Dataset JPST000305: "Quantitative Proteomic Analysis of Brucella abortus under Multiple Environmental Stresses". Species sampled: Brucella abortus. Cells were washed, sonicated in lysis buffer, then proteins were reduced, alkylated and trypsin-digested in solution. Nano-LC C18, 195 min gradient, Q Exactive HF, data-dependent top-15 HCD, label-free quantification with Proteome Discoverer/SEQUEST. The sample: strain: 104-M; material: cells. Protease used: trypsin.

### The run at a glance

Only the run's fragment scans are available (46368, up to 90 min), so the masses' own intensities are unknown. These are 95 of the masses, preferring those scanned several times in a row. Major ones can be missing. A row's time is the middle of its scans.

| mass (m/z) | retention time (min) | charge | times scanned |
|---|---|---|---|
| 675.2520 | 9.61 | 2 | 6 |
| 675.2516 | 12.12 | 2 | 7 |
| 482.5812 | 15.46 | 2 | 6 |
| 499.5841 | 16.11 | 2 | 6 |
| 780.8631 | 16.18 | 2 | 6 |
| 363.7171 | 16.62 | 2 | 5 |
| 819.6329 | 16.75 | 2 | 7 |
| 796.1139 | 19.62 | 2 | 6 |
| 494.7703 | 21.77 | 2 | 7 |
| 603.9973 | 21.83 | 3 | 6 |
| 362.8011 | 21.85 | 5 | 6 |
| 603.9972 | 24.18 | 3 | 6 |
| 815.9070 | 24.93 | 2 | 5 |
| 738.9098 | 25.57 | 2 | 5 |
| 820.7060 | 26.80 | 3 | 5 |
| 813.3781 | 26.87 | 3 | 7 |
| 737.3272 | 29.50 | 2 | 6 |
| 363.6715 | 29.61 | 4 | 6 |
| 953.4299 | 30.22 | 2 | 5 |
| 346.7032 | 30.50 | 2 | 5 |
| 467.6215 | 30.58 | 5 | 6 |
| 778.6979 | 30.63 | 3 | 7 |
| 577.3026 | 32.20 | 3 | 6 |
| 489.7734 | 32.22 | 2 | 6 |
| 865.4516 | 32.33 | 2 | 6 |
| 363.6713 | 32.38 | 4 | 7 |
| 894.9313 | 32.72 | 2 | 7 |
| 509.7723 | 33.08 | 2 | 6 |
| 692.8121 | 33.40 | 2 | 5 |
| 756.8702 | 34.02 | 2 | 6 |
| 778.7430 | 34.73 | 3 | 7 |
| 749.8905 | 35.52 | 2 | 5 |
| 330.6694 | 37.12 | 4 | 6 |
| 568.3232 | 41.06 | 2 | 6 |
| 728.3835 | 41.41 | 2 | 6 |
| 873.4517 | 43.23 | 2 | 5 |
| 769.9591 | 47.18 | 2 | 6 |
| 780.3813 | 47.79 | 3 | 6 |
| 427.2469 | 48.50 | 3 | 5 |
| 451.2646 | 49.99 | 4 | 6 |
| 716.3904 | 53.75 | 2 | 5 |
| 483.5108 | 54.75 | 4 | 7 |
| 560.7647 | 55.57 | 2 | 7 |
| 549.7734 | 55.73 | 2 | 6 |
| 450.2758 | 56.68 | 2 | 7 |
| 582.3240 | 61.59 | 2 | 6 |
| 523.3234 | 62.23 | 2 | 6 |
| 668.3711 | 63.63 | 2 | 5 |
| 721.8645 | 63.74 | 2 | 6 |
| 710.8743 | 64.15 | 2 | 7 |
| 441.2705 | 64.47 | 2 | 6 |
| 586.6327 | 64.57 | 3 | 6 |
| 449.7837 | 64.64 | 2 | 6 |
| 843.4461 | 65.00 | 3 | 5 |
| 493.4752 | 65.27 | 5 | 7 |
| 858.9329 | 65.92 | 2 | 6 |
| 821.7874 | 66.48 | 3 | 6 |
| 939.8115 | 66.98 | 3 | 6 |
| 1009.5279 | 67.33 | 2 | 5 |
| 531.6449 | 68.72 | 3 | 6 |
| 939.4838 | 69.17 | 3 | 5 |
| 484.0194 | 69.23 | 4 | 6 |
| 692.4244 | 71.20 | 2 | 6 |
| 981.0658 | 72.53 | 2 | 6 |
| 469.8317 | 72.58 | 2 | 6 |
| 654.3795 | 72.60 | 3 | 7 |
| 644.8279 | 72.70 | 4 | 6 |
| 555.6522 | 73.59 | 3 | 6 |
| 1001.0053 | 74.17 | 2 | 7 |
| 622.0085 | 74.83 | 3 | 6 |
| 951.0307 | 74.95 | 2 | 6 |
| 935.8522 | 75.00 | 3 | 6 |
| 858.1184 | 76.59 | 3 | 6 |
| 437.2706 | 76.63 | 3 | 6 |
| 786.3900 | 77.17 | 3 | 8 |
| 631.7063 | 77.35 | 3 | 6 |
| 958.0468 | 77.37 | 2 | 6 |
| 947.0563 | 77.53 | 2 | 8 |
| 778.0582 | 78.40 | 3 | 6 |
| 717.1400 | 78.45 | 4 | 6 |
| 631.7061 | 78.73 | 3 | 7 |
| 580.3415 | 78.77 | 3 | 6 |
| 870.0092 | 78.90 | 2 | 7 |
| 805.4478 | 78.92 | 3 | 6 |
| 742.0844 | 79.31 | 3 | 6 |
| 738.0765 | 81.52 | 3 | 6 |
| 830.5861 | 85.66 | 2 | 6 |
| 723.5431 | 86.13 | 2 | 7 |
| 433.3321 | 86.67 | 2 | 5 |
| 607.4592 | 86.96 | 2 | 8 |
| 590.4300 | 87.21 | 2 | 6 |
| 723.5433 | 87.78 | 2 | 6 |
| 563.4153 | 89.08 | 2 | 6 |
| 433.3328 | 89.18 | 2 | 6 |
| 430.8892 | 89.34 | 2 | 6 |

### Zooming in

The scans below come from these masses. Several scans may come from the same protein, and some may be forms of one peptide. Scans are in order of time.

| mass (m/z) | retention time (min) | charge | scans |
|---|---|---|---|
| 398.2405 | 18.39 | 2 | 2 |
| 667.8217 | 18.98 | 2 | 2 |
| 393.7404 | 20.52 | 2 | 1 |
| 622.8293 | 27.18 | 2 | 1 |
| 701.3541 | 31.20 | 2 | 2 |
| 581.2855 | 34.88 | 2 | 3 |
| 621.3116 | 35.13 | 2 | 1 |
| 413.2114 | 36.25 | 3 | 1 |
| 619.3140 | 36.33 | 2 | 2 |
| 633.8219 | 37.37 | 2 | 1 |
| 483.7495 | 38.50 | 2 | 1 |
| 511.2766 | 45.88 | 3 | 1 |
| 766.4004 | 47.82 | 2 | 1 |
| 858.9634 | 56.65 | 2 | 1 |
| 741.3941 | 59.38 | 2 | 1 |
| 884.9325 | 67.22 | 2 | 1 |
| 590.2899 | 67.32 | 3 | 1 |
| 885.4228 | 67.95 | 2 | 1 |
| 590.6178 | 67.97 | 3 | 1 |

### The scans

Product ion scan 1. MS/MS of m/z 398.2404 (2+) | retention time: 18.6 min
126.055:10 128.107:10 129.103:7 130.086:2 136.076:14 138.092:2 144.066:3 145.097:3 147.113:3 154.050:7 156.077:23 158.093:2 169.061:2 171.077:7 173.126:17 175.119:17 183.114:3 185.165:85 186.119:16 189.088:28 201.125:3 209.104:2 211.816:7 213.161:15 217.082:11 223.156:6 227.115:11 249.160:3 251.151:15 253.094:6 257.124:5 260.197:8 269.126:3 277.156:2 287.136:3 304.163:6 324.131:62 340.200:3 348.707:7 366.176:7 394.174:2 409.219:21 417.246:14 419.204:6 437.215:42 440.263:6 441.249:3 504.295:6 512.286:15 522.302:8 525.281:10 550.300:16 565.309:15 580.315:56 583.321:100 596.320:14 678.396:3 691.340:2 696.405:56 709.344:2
Peptide call: VLADHLK
Estimated confidence: 95%
Ions assigned: y1 = 147.113, y2 = 260.197, y4 = 512.286, y5 = 583.321, y6 = 696.405, y6(2+) = 348.707, b2 = 213.161, y1-18 = 129.103, y1-17 = 130.086, y5-18 = 565.309, y6-18 = 678.396, a2 = 185.165, internal ADH = 324.131, internal DHL = 366.176, internal LADH = 437.215

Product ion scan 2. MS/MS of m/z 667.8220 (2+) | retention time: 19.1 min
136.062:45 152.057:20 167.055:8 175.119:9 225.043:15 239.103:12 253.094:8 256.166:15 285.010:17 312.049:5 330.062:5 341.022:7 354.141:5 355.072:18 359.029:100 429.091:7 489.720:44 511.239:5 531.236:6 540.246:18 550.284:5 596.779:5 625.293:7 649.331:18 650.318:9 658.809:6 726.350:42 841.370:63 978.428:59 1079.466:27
Peptide call: AALTHDTYSAER
Estimated confidence: 99%
Ions assigned: y1 = 175.119, y5 = 625.293, y6 = 726.350, y7 = 841.370, y8 = 978.428, y8(2+) = 489.720, y9 = 1079.466, y9(2+) = 540.246, y10(2+) = 596.779, b3 = 256.166, y9-18(2+) = 531.236, parent-18(2+) = 658.809, internal HD = 253.094, internal THD = 354.141

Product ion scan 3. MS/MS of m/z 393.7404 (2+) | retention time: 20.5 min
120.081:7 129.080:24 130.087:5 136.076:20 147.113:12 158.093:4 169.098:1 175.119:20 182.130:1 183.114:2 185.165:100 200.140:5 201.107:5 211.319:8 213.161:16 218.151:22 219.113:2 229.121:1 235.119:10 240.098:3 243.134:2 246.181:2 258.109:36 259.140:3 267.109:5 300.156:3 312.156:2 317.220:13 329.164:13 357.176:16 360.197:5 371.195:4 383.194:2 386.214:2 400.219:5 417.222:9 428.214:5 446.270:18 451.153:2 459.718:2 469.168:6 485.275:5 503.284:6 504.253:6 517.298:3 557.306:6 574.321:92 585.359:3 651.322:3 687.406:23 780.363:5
Peptide call: VIGAEVAK
Estimated confidence: 99%
Ions assigned: y1 = 147.113, y2 = 218.151, y3 = 317.220, y5 = 517.298, y6 = 574.321, y7 = 687.406, b2 = 213.161, y1-17 = 130.087, y2-18 = 200.140, a2 = 185.165, internal EV = 229.121, internal GAE-18 = 240.098, internal GAE = 258.109, internal AEV = 300.156, internal GAEV = 357.176, internal IGAE = 371.195

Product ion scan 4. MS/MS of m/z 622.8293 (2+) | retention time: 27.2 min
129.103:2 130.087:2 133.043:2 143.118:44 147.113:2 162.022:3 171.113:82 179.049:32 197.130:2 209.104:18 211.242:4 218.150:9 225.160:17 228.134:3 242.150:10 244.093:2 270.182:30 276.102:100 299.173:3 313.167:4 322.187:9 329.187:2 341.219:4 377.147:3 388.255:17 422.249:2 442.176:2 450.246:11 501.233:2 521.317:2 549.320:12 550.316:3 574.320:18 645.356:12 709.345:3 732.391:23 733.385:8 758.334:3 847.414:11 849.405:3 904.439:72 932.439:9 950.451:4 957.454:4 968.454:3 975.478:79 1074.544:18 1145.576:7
Peptide call: VAVAGDSAGEGLAK
Estimated confidence: 99%
Ions assigned: y1 = 147.113, y2 = 218.150, y4 = 388.255, y6 = 574.320, y7 = 645.356, y8 = 732.391, y9 = 847.414, y10 = 904.439, y11 = 975.478, y12 = 1074.544, y13 = 1145.576, b2 = 171.113, b3 = 270.182, b4 = 341.219, y1-18 = 129.103, y1-17 = 130.087, a2 = 143.118, internal VAG = 228.134, internal AVA = 242.150, internal AGD = 244.093, internal AVAG = 299.173

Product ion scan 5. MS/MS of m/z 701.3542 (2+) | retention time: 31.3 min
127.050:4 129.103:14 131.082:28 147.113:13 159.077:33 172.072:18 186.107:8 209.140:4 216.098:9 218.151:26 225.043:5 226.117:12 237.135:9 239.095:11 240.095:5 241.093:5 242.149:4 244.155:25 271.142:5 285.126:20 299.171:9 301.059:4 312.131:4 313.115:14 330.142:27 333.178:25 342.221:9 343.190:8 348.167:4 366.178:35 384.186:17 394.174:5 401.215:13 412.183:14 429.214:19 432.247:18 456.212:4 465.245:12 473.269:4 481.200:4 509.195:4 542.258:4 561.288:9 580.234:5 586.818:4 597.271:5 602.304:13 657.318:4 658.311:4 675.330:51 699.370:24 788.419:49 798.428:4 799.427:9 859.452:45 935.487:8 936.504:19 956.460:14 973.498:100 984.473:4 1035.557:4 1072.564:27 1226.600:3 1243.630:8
Peptide call: SAGNVNAINEVDAK
Estimated confidence: 99%
Ions assigned: y1 = 147.113, y2 = 218.151, y3 = 333.178, y4 = 432.247, y5 = 561.288, y6 = 675.330, y7 = 788.419, y8 = 859.452, y9 = 973.498, y10 = 1072.564, y12 = 1243.630, b2 = 159.077, b3 = 216.098, b4 = 330.142, b5 = 429.214, y1-18 = 129.103, y6-18 = 657.318, y6-17 = 658.311, y9-17 = 956.460, y12-17 = 1226.600, b4-18 = 312.131, b4-17 = 313.115, b5-17 = 412.183, b7-17 = 597.271, a2 = 131.082, a5 = 401.215, internal GN = 172.072, internal GNV = 271.142, internal NAI = 299.171
Likely also present: DIHVHVPEGATPK, charge 2, m/z 700.37; its peaks: b3 = 366.178, b4 = 465.245, b5 = 602.304, y7 = 699.370, b7 = 798.428

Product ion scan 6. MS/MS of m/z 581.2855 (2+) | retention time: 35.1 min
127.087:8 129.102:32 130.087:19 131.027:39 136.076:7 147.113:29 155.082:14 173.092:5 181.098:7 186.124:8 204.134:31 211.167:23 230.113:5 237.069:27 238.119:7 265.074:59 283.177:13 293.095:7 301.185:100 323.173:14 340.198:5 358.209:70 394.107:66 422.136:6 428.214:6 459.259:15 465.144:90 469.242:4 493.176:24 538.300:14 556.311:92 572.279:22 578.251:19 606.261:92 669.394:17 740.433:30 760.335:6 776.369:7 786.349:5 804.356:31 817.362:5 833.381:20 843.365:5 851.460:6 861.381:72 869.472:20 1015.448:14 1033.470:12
Peptide call: unassigned

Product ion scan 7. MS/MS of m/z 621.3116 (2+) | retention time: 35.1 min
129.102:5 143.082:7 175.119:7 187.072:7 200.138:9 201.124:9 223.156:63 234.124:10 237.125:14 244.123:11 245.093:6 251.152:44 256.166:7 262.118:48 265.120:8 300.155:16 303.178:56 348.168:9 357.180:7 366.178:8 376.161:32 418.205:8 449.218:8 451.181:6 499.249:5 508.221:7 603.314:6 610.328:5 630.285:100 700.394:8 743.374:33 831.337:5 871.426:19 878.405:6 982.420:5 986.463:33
Peptide call: AALDQLPDDQR
Estimated confidence: 99%
Ions assigned: y1 = 175.119, y2 = 303.178, y3 = 418.205, y5 = 630.285, y6 = 743.374, y7 = 871.426, y8 = 986.463, b2 = 143.082, b3 = 256.166, b5 = 499.249, internal ALD = 300.155, internal LDQ = 357.180

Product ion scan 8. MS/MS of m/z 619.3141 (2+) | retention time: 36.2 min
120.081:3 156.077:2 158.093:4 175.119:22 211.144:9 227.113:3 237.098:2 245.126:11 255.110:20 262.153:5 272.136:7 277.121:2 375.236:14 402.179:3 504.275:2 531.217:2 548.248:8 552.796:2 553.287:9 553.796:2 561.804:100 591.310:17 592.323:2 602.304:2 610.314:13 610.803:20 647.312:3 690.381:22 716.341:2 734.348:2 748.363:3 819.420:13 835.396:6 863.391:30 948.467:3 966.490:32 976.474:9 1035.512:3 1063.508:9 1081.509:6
Peptide call: DRFEVSEISR
Estimated confidence: 99%
Ions assigned: y1 = 175.119, y2 = 262.153, y3 = 375.236, y4 = 504.275, y5 = 591.310, y6 = 690.381, y7 = 819.420, y8 = 966.490, y9(2+) = 561.804, b2 = 272.136, b4 = 548.248, b5 = 647.312, b6 = 734.348, b7 = 863.391, b8 = 976.474, b9 = 1063.508, y1-17 = 158.093, y2-17 = 245.126, y9-18(2+) = 552.796, y9-17(2+) = 553.287, b2-17 = 255.110, b3-17 = 402.179, b4-17 = 531.217, b6-18 = 716.341, a7 = 835.396, a9 = 1035.512, parent-18(2+) = 610.314, parent-17(2+) = 610.803, internal FE = 277.121, imm. F = 120.081

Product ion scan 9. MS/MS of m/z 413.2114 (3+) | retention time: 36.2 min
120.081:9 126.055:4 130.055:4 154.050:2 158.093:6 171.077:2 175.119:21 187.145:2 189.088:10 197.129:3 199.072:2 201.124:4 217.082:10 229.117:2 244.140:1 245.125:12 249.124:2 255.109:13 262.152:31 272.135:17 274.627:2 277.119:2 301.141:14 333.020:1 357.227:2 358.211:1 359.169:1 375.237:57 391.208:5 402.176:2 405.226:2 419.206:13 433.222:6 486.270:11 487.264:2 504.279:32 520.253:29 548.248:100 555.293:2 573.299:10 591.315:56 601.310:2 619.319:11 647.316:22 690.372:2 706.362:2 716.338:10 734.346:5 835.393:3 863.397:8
The same neutral mass as scan 8, at another charge and at about the same time. Shared peaks include scan 8's b6, b7, y1, y2, y3, y4, y5 and y6.
Peptide call: DRFEVSEISR
Estimated confidence: 99%
Ions assigned: y1 = 175.119, y2 = 262.152, y3 = 375.237, y4 = 504.279, y5 = 591.315, y6 = 690.372, b2 = 272.135, b3 = 419.206, b4 = 548.248, b4(2+) = 274.627, b5 = 647.316, b6 = 734.346, b7 = 863.397, y1-17 = 158.093, y2-17 = 245.125, y3-18 = 357.227, y3-17 = 358.211, y4-18 = 486.270, y5-18 = 573.299, b2-17 = 255.109, b3-17 = 402.176, b6-18 = 716.338, b6-17(2+) = 359.169, a2 = 244.140, a3 = 391.208, a4 = 520.253, a5 = 619.319, a7 = 835.393, internal SE-28 = 189.088, internal SE-18 = 199.072, internal IS = 201.124, internal SE = 217.082, internal EV = 229.117, internal FE-28 = 249.124, internal FE = 277.119, internal RFE = 433.222, imm. F = 120.081

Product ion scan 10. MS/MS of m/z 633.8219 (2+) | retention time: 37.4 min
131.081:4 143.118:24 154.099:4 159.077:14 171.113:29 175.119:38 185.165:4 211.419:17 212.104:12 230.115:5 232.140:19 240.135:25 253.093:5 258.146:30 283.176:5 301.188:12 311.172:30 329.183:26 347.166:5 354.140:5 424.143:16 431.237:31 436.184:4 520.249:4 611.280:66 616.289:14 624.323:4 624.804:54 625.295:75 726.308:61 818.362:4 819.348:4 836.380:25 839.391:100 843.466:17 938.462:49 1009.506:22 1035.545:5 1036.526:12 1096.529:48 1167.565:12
Peptide call: VASAVLDGTYDR
Estimated confidence: 99%
Ions assigned: y1 = 175.119, y5 = 611.280, y6 = 726.308, y7 = 839.391, y8 = 938.462, y9 = 1009.506, y10 = 1096.529, y11 = 1167.565, b2 = 171.113, b3 = 258.146, b4 = 329.183, y3-17 = 436.184, b3-18 = 240.135, b4-18 = 311.172, a2 = 143.118, a4 = 301.188, internal AS-28 = 131.081, internal AS = 159.077, internal ASA-18 = 212.104, internal ASA = 230.115

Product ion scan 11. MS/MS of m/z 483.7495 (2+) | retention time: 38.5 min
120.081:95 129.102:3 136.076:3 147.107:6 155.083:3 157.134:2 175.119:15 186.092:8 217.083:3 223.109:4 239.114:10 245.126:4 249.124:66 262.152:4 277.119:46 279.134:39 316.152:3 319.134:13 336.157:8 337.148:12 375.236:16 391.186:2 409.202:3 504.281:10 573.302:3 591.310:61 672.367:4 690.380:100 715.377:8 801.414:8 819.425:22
Relative to scan 9, the neutral mass is about 271.13 Da lighter. The peaks in common include that scan's y1, y2, y3, y4, y5 and y6. Moved by the same mass: that scan's b4 to 277.119 (b2 here).
Peptide call: FEVSEISR
Estimated confidence: 99%
Ions assigned: y1 = 175.119, y2 = 262.152, y3 = 375.236, y4 = 504.281, y5 = 591.310, y6 = 690.380, y7 = 819.425, b2 = 277.119, y2-17 = 245.126, y5-18 = 573.302, y6-18 = 672.367, y7-18 = 801.414, a2 = 249.124, internal SE = 217.083, internal EVS = 316.152, imm. F = 120.081

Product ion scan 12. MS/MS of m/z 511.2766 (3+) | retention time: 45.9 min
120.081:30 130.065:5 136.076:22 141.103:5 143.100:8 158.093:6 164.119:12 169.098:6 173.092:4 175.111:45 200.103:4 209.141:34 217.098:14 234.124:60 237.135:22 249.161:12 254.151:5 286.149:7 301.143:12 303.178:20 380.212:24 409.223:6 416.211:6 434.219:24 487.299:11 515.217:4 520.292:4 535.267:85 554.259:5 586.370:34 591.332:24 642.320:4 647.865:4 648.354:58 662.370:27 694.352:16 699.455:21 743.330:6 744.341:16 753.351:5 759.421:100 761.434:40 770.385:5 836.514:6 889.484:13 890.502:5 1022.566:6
Peptide call: AALSNNAQIITMGAR at M+1
Estimated confidence: 90%
Ions assigned: y3 = 303.178, y4 = 434.219, y5 = 535.267, y6 = 648.354, y7 = 761.434, y8 = 889.484, b7 = 642.320, b8 = 770.385, y1-17 = 158.093, y3-17 = 286.149, y4-18 = 416.211, b6-17 = 554.259, b8-17 = 753.351

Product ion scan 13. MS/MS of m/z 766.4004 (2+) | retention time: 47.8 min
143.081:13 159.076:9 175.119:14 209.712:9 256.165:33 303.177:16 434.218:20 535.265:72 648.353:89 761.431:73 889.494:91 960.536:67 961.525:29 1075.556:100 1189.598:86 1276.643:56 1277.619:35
Peptide call: AALSNN(deam)AQIITMGAR
Estimated confidence: 95%
Ions assigned: y1 = 175.119, y3 = 303.177, y4 = 434.218, y5 = 535.265, y6 = 648.353, y7 = 761.431, y8 = 889.494, y9 = 960.536, y10 = 1075.556, y11 = 1189.598, y12 = 1276.643, b2 = 143.081, b3 = 256.165

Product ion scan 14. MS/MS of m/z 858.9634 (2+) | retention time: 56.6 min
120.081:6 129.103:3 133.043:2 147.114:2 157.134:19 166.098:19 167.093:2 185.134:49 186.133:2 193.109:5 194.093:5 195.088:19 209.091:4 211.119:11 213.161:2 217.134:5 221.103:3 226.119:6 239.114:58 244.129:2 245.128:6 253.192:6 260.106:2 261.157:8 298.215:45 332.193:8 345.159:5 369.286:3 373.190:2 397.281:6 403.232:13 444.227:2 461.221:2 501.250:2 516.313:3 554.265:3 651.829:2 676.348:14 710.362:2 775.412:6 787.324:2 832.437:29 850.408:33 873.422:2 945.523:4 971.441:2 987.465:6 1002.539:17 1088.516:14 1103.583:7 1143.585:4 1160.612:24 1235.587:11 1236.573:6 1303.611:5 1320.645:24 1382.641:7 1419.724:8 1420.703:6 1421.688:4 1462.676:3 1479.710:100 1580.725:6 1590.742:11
Peptide call: AILVC(cam)GTGIGVC(cam)IAANK
Estimated confidence: 99%
Ions assigned: y1 = 147.114, y2 = 261.157, y3 = 332.193, y4 = 403.232, y5 = 516.313, y6 = 676.348, y7 = 775.412, y8 = 832.437, y9 = 945.523, y10 = 1002.539, y11 = 1103.583, y12 = 1160.612, y13 = 1320.645, y14 = 1419.724, y14(2+) = 710.362, b3 = 298.215, b4 = 397.281, y1-18 = 129.103, y2-17 = 244.129, y12-17 = 1143.585, y13-17 = 1303.611, y13-18(2+) = 651.829, a2 = 157.134, a4 = 369.286, internal C(cam)IA = 345.159, internal LVC(cam) = 373.190, internal VC(cam)IA = 444.227, imm. C(cam) = 133.043

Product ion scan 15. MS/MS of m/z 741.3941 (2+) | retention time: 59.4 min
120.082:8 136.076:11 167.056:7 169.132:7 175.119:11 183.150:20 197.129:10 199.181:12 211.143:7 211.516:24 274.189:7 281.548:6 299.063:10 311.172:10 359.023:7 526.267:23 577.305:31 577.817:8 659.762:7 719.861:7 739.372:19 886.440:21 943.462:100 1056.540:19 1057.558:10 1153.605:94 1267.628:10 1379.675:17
Peptide call: LTNPLGFNVTSYR
Estimated confidence: 99%
Ions assigned: y1 = 175.119, y4 = 526.267, y6 = 739.372, y7 = 886.440, y8 = 943.462, y9 = 1056.540, y10 = 1153.605, y10(2+) = 577.305, y11 = 1267.628, b10 = 1057.558, b2-18 = 197.129, b3-18 = 311.172, internal PL-28 = 183.150, internal PL = 211.143, imm. F = 120.082, imm. Y = 136.076

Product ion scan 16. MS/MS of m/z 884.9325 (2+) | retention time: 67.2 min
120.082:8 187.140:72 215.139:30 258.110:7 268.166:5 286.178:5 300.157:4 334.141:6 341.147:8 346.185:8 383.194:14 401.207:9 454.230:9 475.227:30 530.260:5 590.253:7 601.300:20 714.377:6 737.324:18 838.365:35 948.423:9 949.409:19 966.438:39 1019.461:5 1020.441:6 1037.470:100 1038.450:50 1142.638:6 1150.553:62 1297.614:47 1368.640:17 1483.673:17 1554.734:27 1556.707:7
Peptide call: TIADAFLAQTFDENGR
Estimated confidence: 99%
Ions assigned: y3 = 346.185, y4 = 475.227, y5 = 590.253, y6 = 737.324, y7 = 838.365, y8 = 966.438, y9 = 1037.470, y10 = 1150.553, y11 = 1297.614, y12 = 1368.640, y13 = 1483.673, y14 = 1554.734, b2 = 215.139, b3 = 286.178, b4 = 401.207, y8-18 = 948.423, y8-17 = 949.409, y9-18 = 1019.461, y9-17 = 1020.441, b3-18 = 268.166, b4-18 = 383.194, b5-18 = 454.230, b6-18 = 601.300, b7-18 = 714.377, internal ADA = 258.110, internal IAD = 300.157, internal DAF = 334.141, imm. F = 120.082

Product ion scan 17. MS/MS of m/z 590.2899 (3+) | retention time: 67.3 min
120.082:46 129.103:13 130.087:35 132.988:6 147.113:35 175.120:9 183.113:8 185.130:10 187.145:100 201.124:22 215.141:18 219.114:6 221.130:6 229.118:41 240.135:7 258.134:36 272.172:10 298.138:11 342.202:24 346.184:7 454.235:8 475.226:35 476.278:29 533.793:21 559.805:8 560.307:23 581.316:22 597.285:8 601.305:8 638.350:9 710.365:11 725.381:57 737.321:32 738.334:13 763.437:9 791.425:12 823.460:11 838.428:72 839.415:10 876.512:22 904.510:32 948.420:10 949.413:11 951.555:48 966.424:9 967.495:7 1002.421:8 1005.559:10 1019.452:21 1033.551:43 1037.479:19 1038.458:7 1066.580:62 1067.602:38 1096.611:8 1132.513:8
Same neutral mass as scan 16, in a different charge state and at about the same time. Recurring here: that scan's b2, y3, y4, y6, y8 and y9.
Peptide call: TIADAFLAQTFDENGR
Estimated confidence: 90%
Ions assigned: y1 = 175.120, y3 = 346.184, y4 = 475.226, y6 = 737.321, y8 = 966.424, y9 = 1037.479, b2 = 215.141, y8-18 = 948.420, y8-17 = 949.413, y9-18 = 1019.452, b5-18 = 454.235, b6-18 = 601.305, a2 = 187.145, imm. F = 120.082

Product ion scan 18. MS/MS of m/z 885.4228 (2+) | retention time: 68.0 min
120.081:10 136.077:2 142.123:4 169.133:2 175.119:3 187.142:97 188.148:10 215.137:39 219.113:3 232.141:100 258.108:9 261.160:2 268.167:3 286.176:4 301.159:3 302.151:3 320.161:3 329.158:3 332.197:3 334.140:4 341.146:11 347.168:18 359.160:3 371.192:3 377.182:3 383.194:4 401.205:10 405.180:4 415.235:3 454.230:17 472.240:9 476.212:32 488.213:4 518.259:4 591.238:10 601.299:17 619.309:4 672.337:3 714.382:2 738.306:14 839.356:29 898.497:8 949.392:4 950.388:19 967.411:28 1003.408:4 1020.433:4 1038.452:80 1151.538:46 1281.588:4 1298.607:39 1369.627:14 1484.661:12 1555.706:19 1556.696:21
Compared with scan 16, this peptide measures about 0.98 Da heavier. Recurring here: scan 16's b2, b3 and b4. Moved by the same mass: scan 16's y3 to 347.168, y4 to 476.212, y5 to 591.238, y6 to 738.306, y7 to 839.356.
Peptide call: TIADAFLAQTFDEN(deam)GR
Estimated confidence: 99%
Ions assigned: y1 = 175.119, y2 = 232.141, y3 = 347.168, y4 = 476.212, y5 = 591.238, y6 = 738.306, y7 = 839.356, y8 = 967.411, y9 = 1038.452, y10 = 1151.538, y11 = 1298.607, y12 = 1369.627, y13 = 1484.661, y14 = 1555.706, b2 = 215.137, b3 = 286.176, b4 = 401.205, b5 = 472.240, b6 = 619.309, y3-18 = 329.158, y8-18 = 949.392, y8-17 = 950.388, y9-18 = 1020.433, y11-17 = 1281.588, b3-18 = 268.167, b4-18 = 383.194, b5-18 = 454.230, b6-18 = 601.299, b7-18 = 714.382, a2 = 187.142, internal AF = 219.113, internal ADA = 258.108, internal FL = 261.160, internal AFL = 332.197, internal DAF = 334.140, internal IADA = 371.192, internal QTF = 377.182, internal ADAF = 405.180, imm. F = 120.081, a2 13C = 188.148, y14 13C = 1556.696

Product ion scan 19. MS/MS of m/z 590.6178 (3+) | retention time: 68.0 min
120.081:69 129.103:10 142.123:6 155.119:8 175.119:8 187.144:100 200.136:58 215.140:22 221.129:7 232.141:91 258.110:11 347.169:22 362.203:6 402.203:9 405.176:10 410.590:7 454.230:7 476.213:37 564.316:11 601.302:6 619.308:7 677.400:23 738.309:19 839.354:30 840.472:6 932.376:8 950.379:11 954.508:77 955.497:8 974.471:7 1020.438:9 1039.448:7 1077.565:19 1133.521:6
The same neutral mass as scan 18, in a different charge state and at about the same time. Shared peaks include scan 18's b2, b6, y1, y2, y3, y4, y6 and y7.
Peptide call: TIADAFLAQTFDEN(deam)GR
Estimated confidence: 99%
Ions assigned: y1 = 175.119, y2 = 232.141, y3 = 347.169, y4 = 476.213, y6 = 738.309, y7 = 839.354, b2 = 215.140, b6 = 619.308, y8-17 = 950.379, y9-18 = 1020.438, y10-18 = 1133.521, b5-18 = 454.230, b6-18 = 601.302, a2 = 187.144, internal ADA = 258.110, internal ADAF = 405.176, imm. F = 120.081

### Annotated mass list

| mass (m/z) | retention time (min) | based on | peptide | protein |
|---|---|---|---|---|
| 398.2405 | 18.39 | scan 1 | VLADHLK | eryI |
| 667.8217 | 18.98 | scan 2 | AALTHDTYSAER | eryI |
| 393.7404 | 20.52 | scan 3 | VIGAEVAK | eryI |
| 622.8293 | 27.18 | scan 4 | VAVAGDSAGEGLAK | eryI |
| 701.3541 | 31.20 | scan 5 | SAGNVNAINEVDAK | eryI |
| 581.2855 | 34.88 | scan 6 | unlabelled | - |
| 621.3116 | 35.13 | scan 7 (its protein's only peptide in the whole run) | AALDQLPDDQR | RNA polymerase sigma factor (Q57BL9) (rests on one peptide) |
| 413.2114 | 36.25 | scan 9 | DRFEVSEISR | eryI |
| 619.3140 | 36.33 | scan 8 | DRFEVSEISR | eryI |
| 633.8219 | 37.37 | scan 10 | VASAVLDGTYDR | eryI |
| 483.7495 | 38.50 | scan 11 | FEVSEISR | eryI |
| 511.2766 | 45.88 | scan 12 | AALSNNAQIITMGAR at M+1 | eryI |
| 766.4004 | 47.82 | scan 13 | AALSNN(deam)AQIITMGAR | eryI |
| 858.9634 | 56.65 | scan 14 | AILVC(cam)GTGIGVC(cam)IAANK | eryI |
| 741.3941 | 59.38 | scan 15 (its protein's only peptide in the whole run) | LTNPLGFNVTSYR | virB8 (rests on one peptide) |
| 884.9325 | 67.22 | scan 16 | TIADAFLAQTFDENGR | eryI |
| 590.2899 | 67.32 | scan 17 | TIADAFLAQTFDENGR | eryI |
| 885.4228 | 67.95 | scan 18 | TIADAFLAQTFDEN(deam)GR | eryI |
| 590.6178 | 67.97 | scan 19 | TIADAFLAQTFDEN(deam)GR | eryI |

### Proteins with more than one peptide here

- Scans 1, 2, 3, 4, 5, 8, 9, 10, 11, 12, 13, 14, 16, 17, 18 and 19: 11 peptides of D-erythrulose-4-phosphate isomerase (eryI, Q9ZB26). These scans cover residues 3-33, 49-77 and 83-147 of its 151 residues.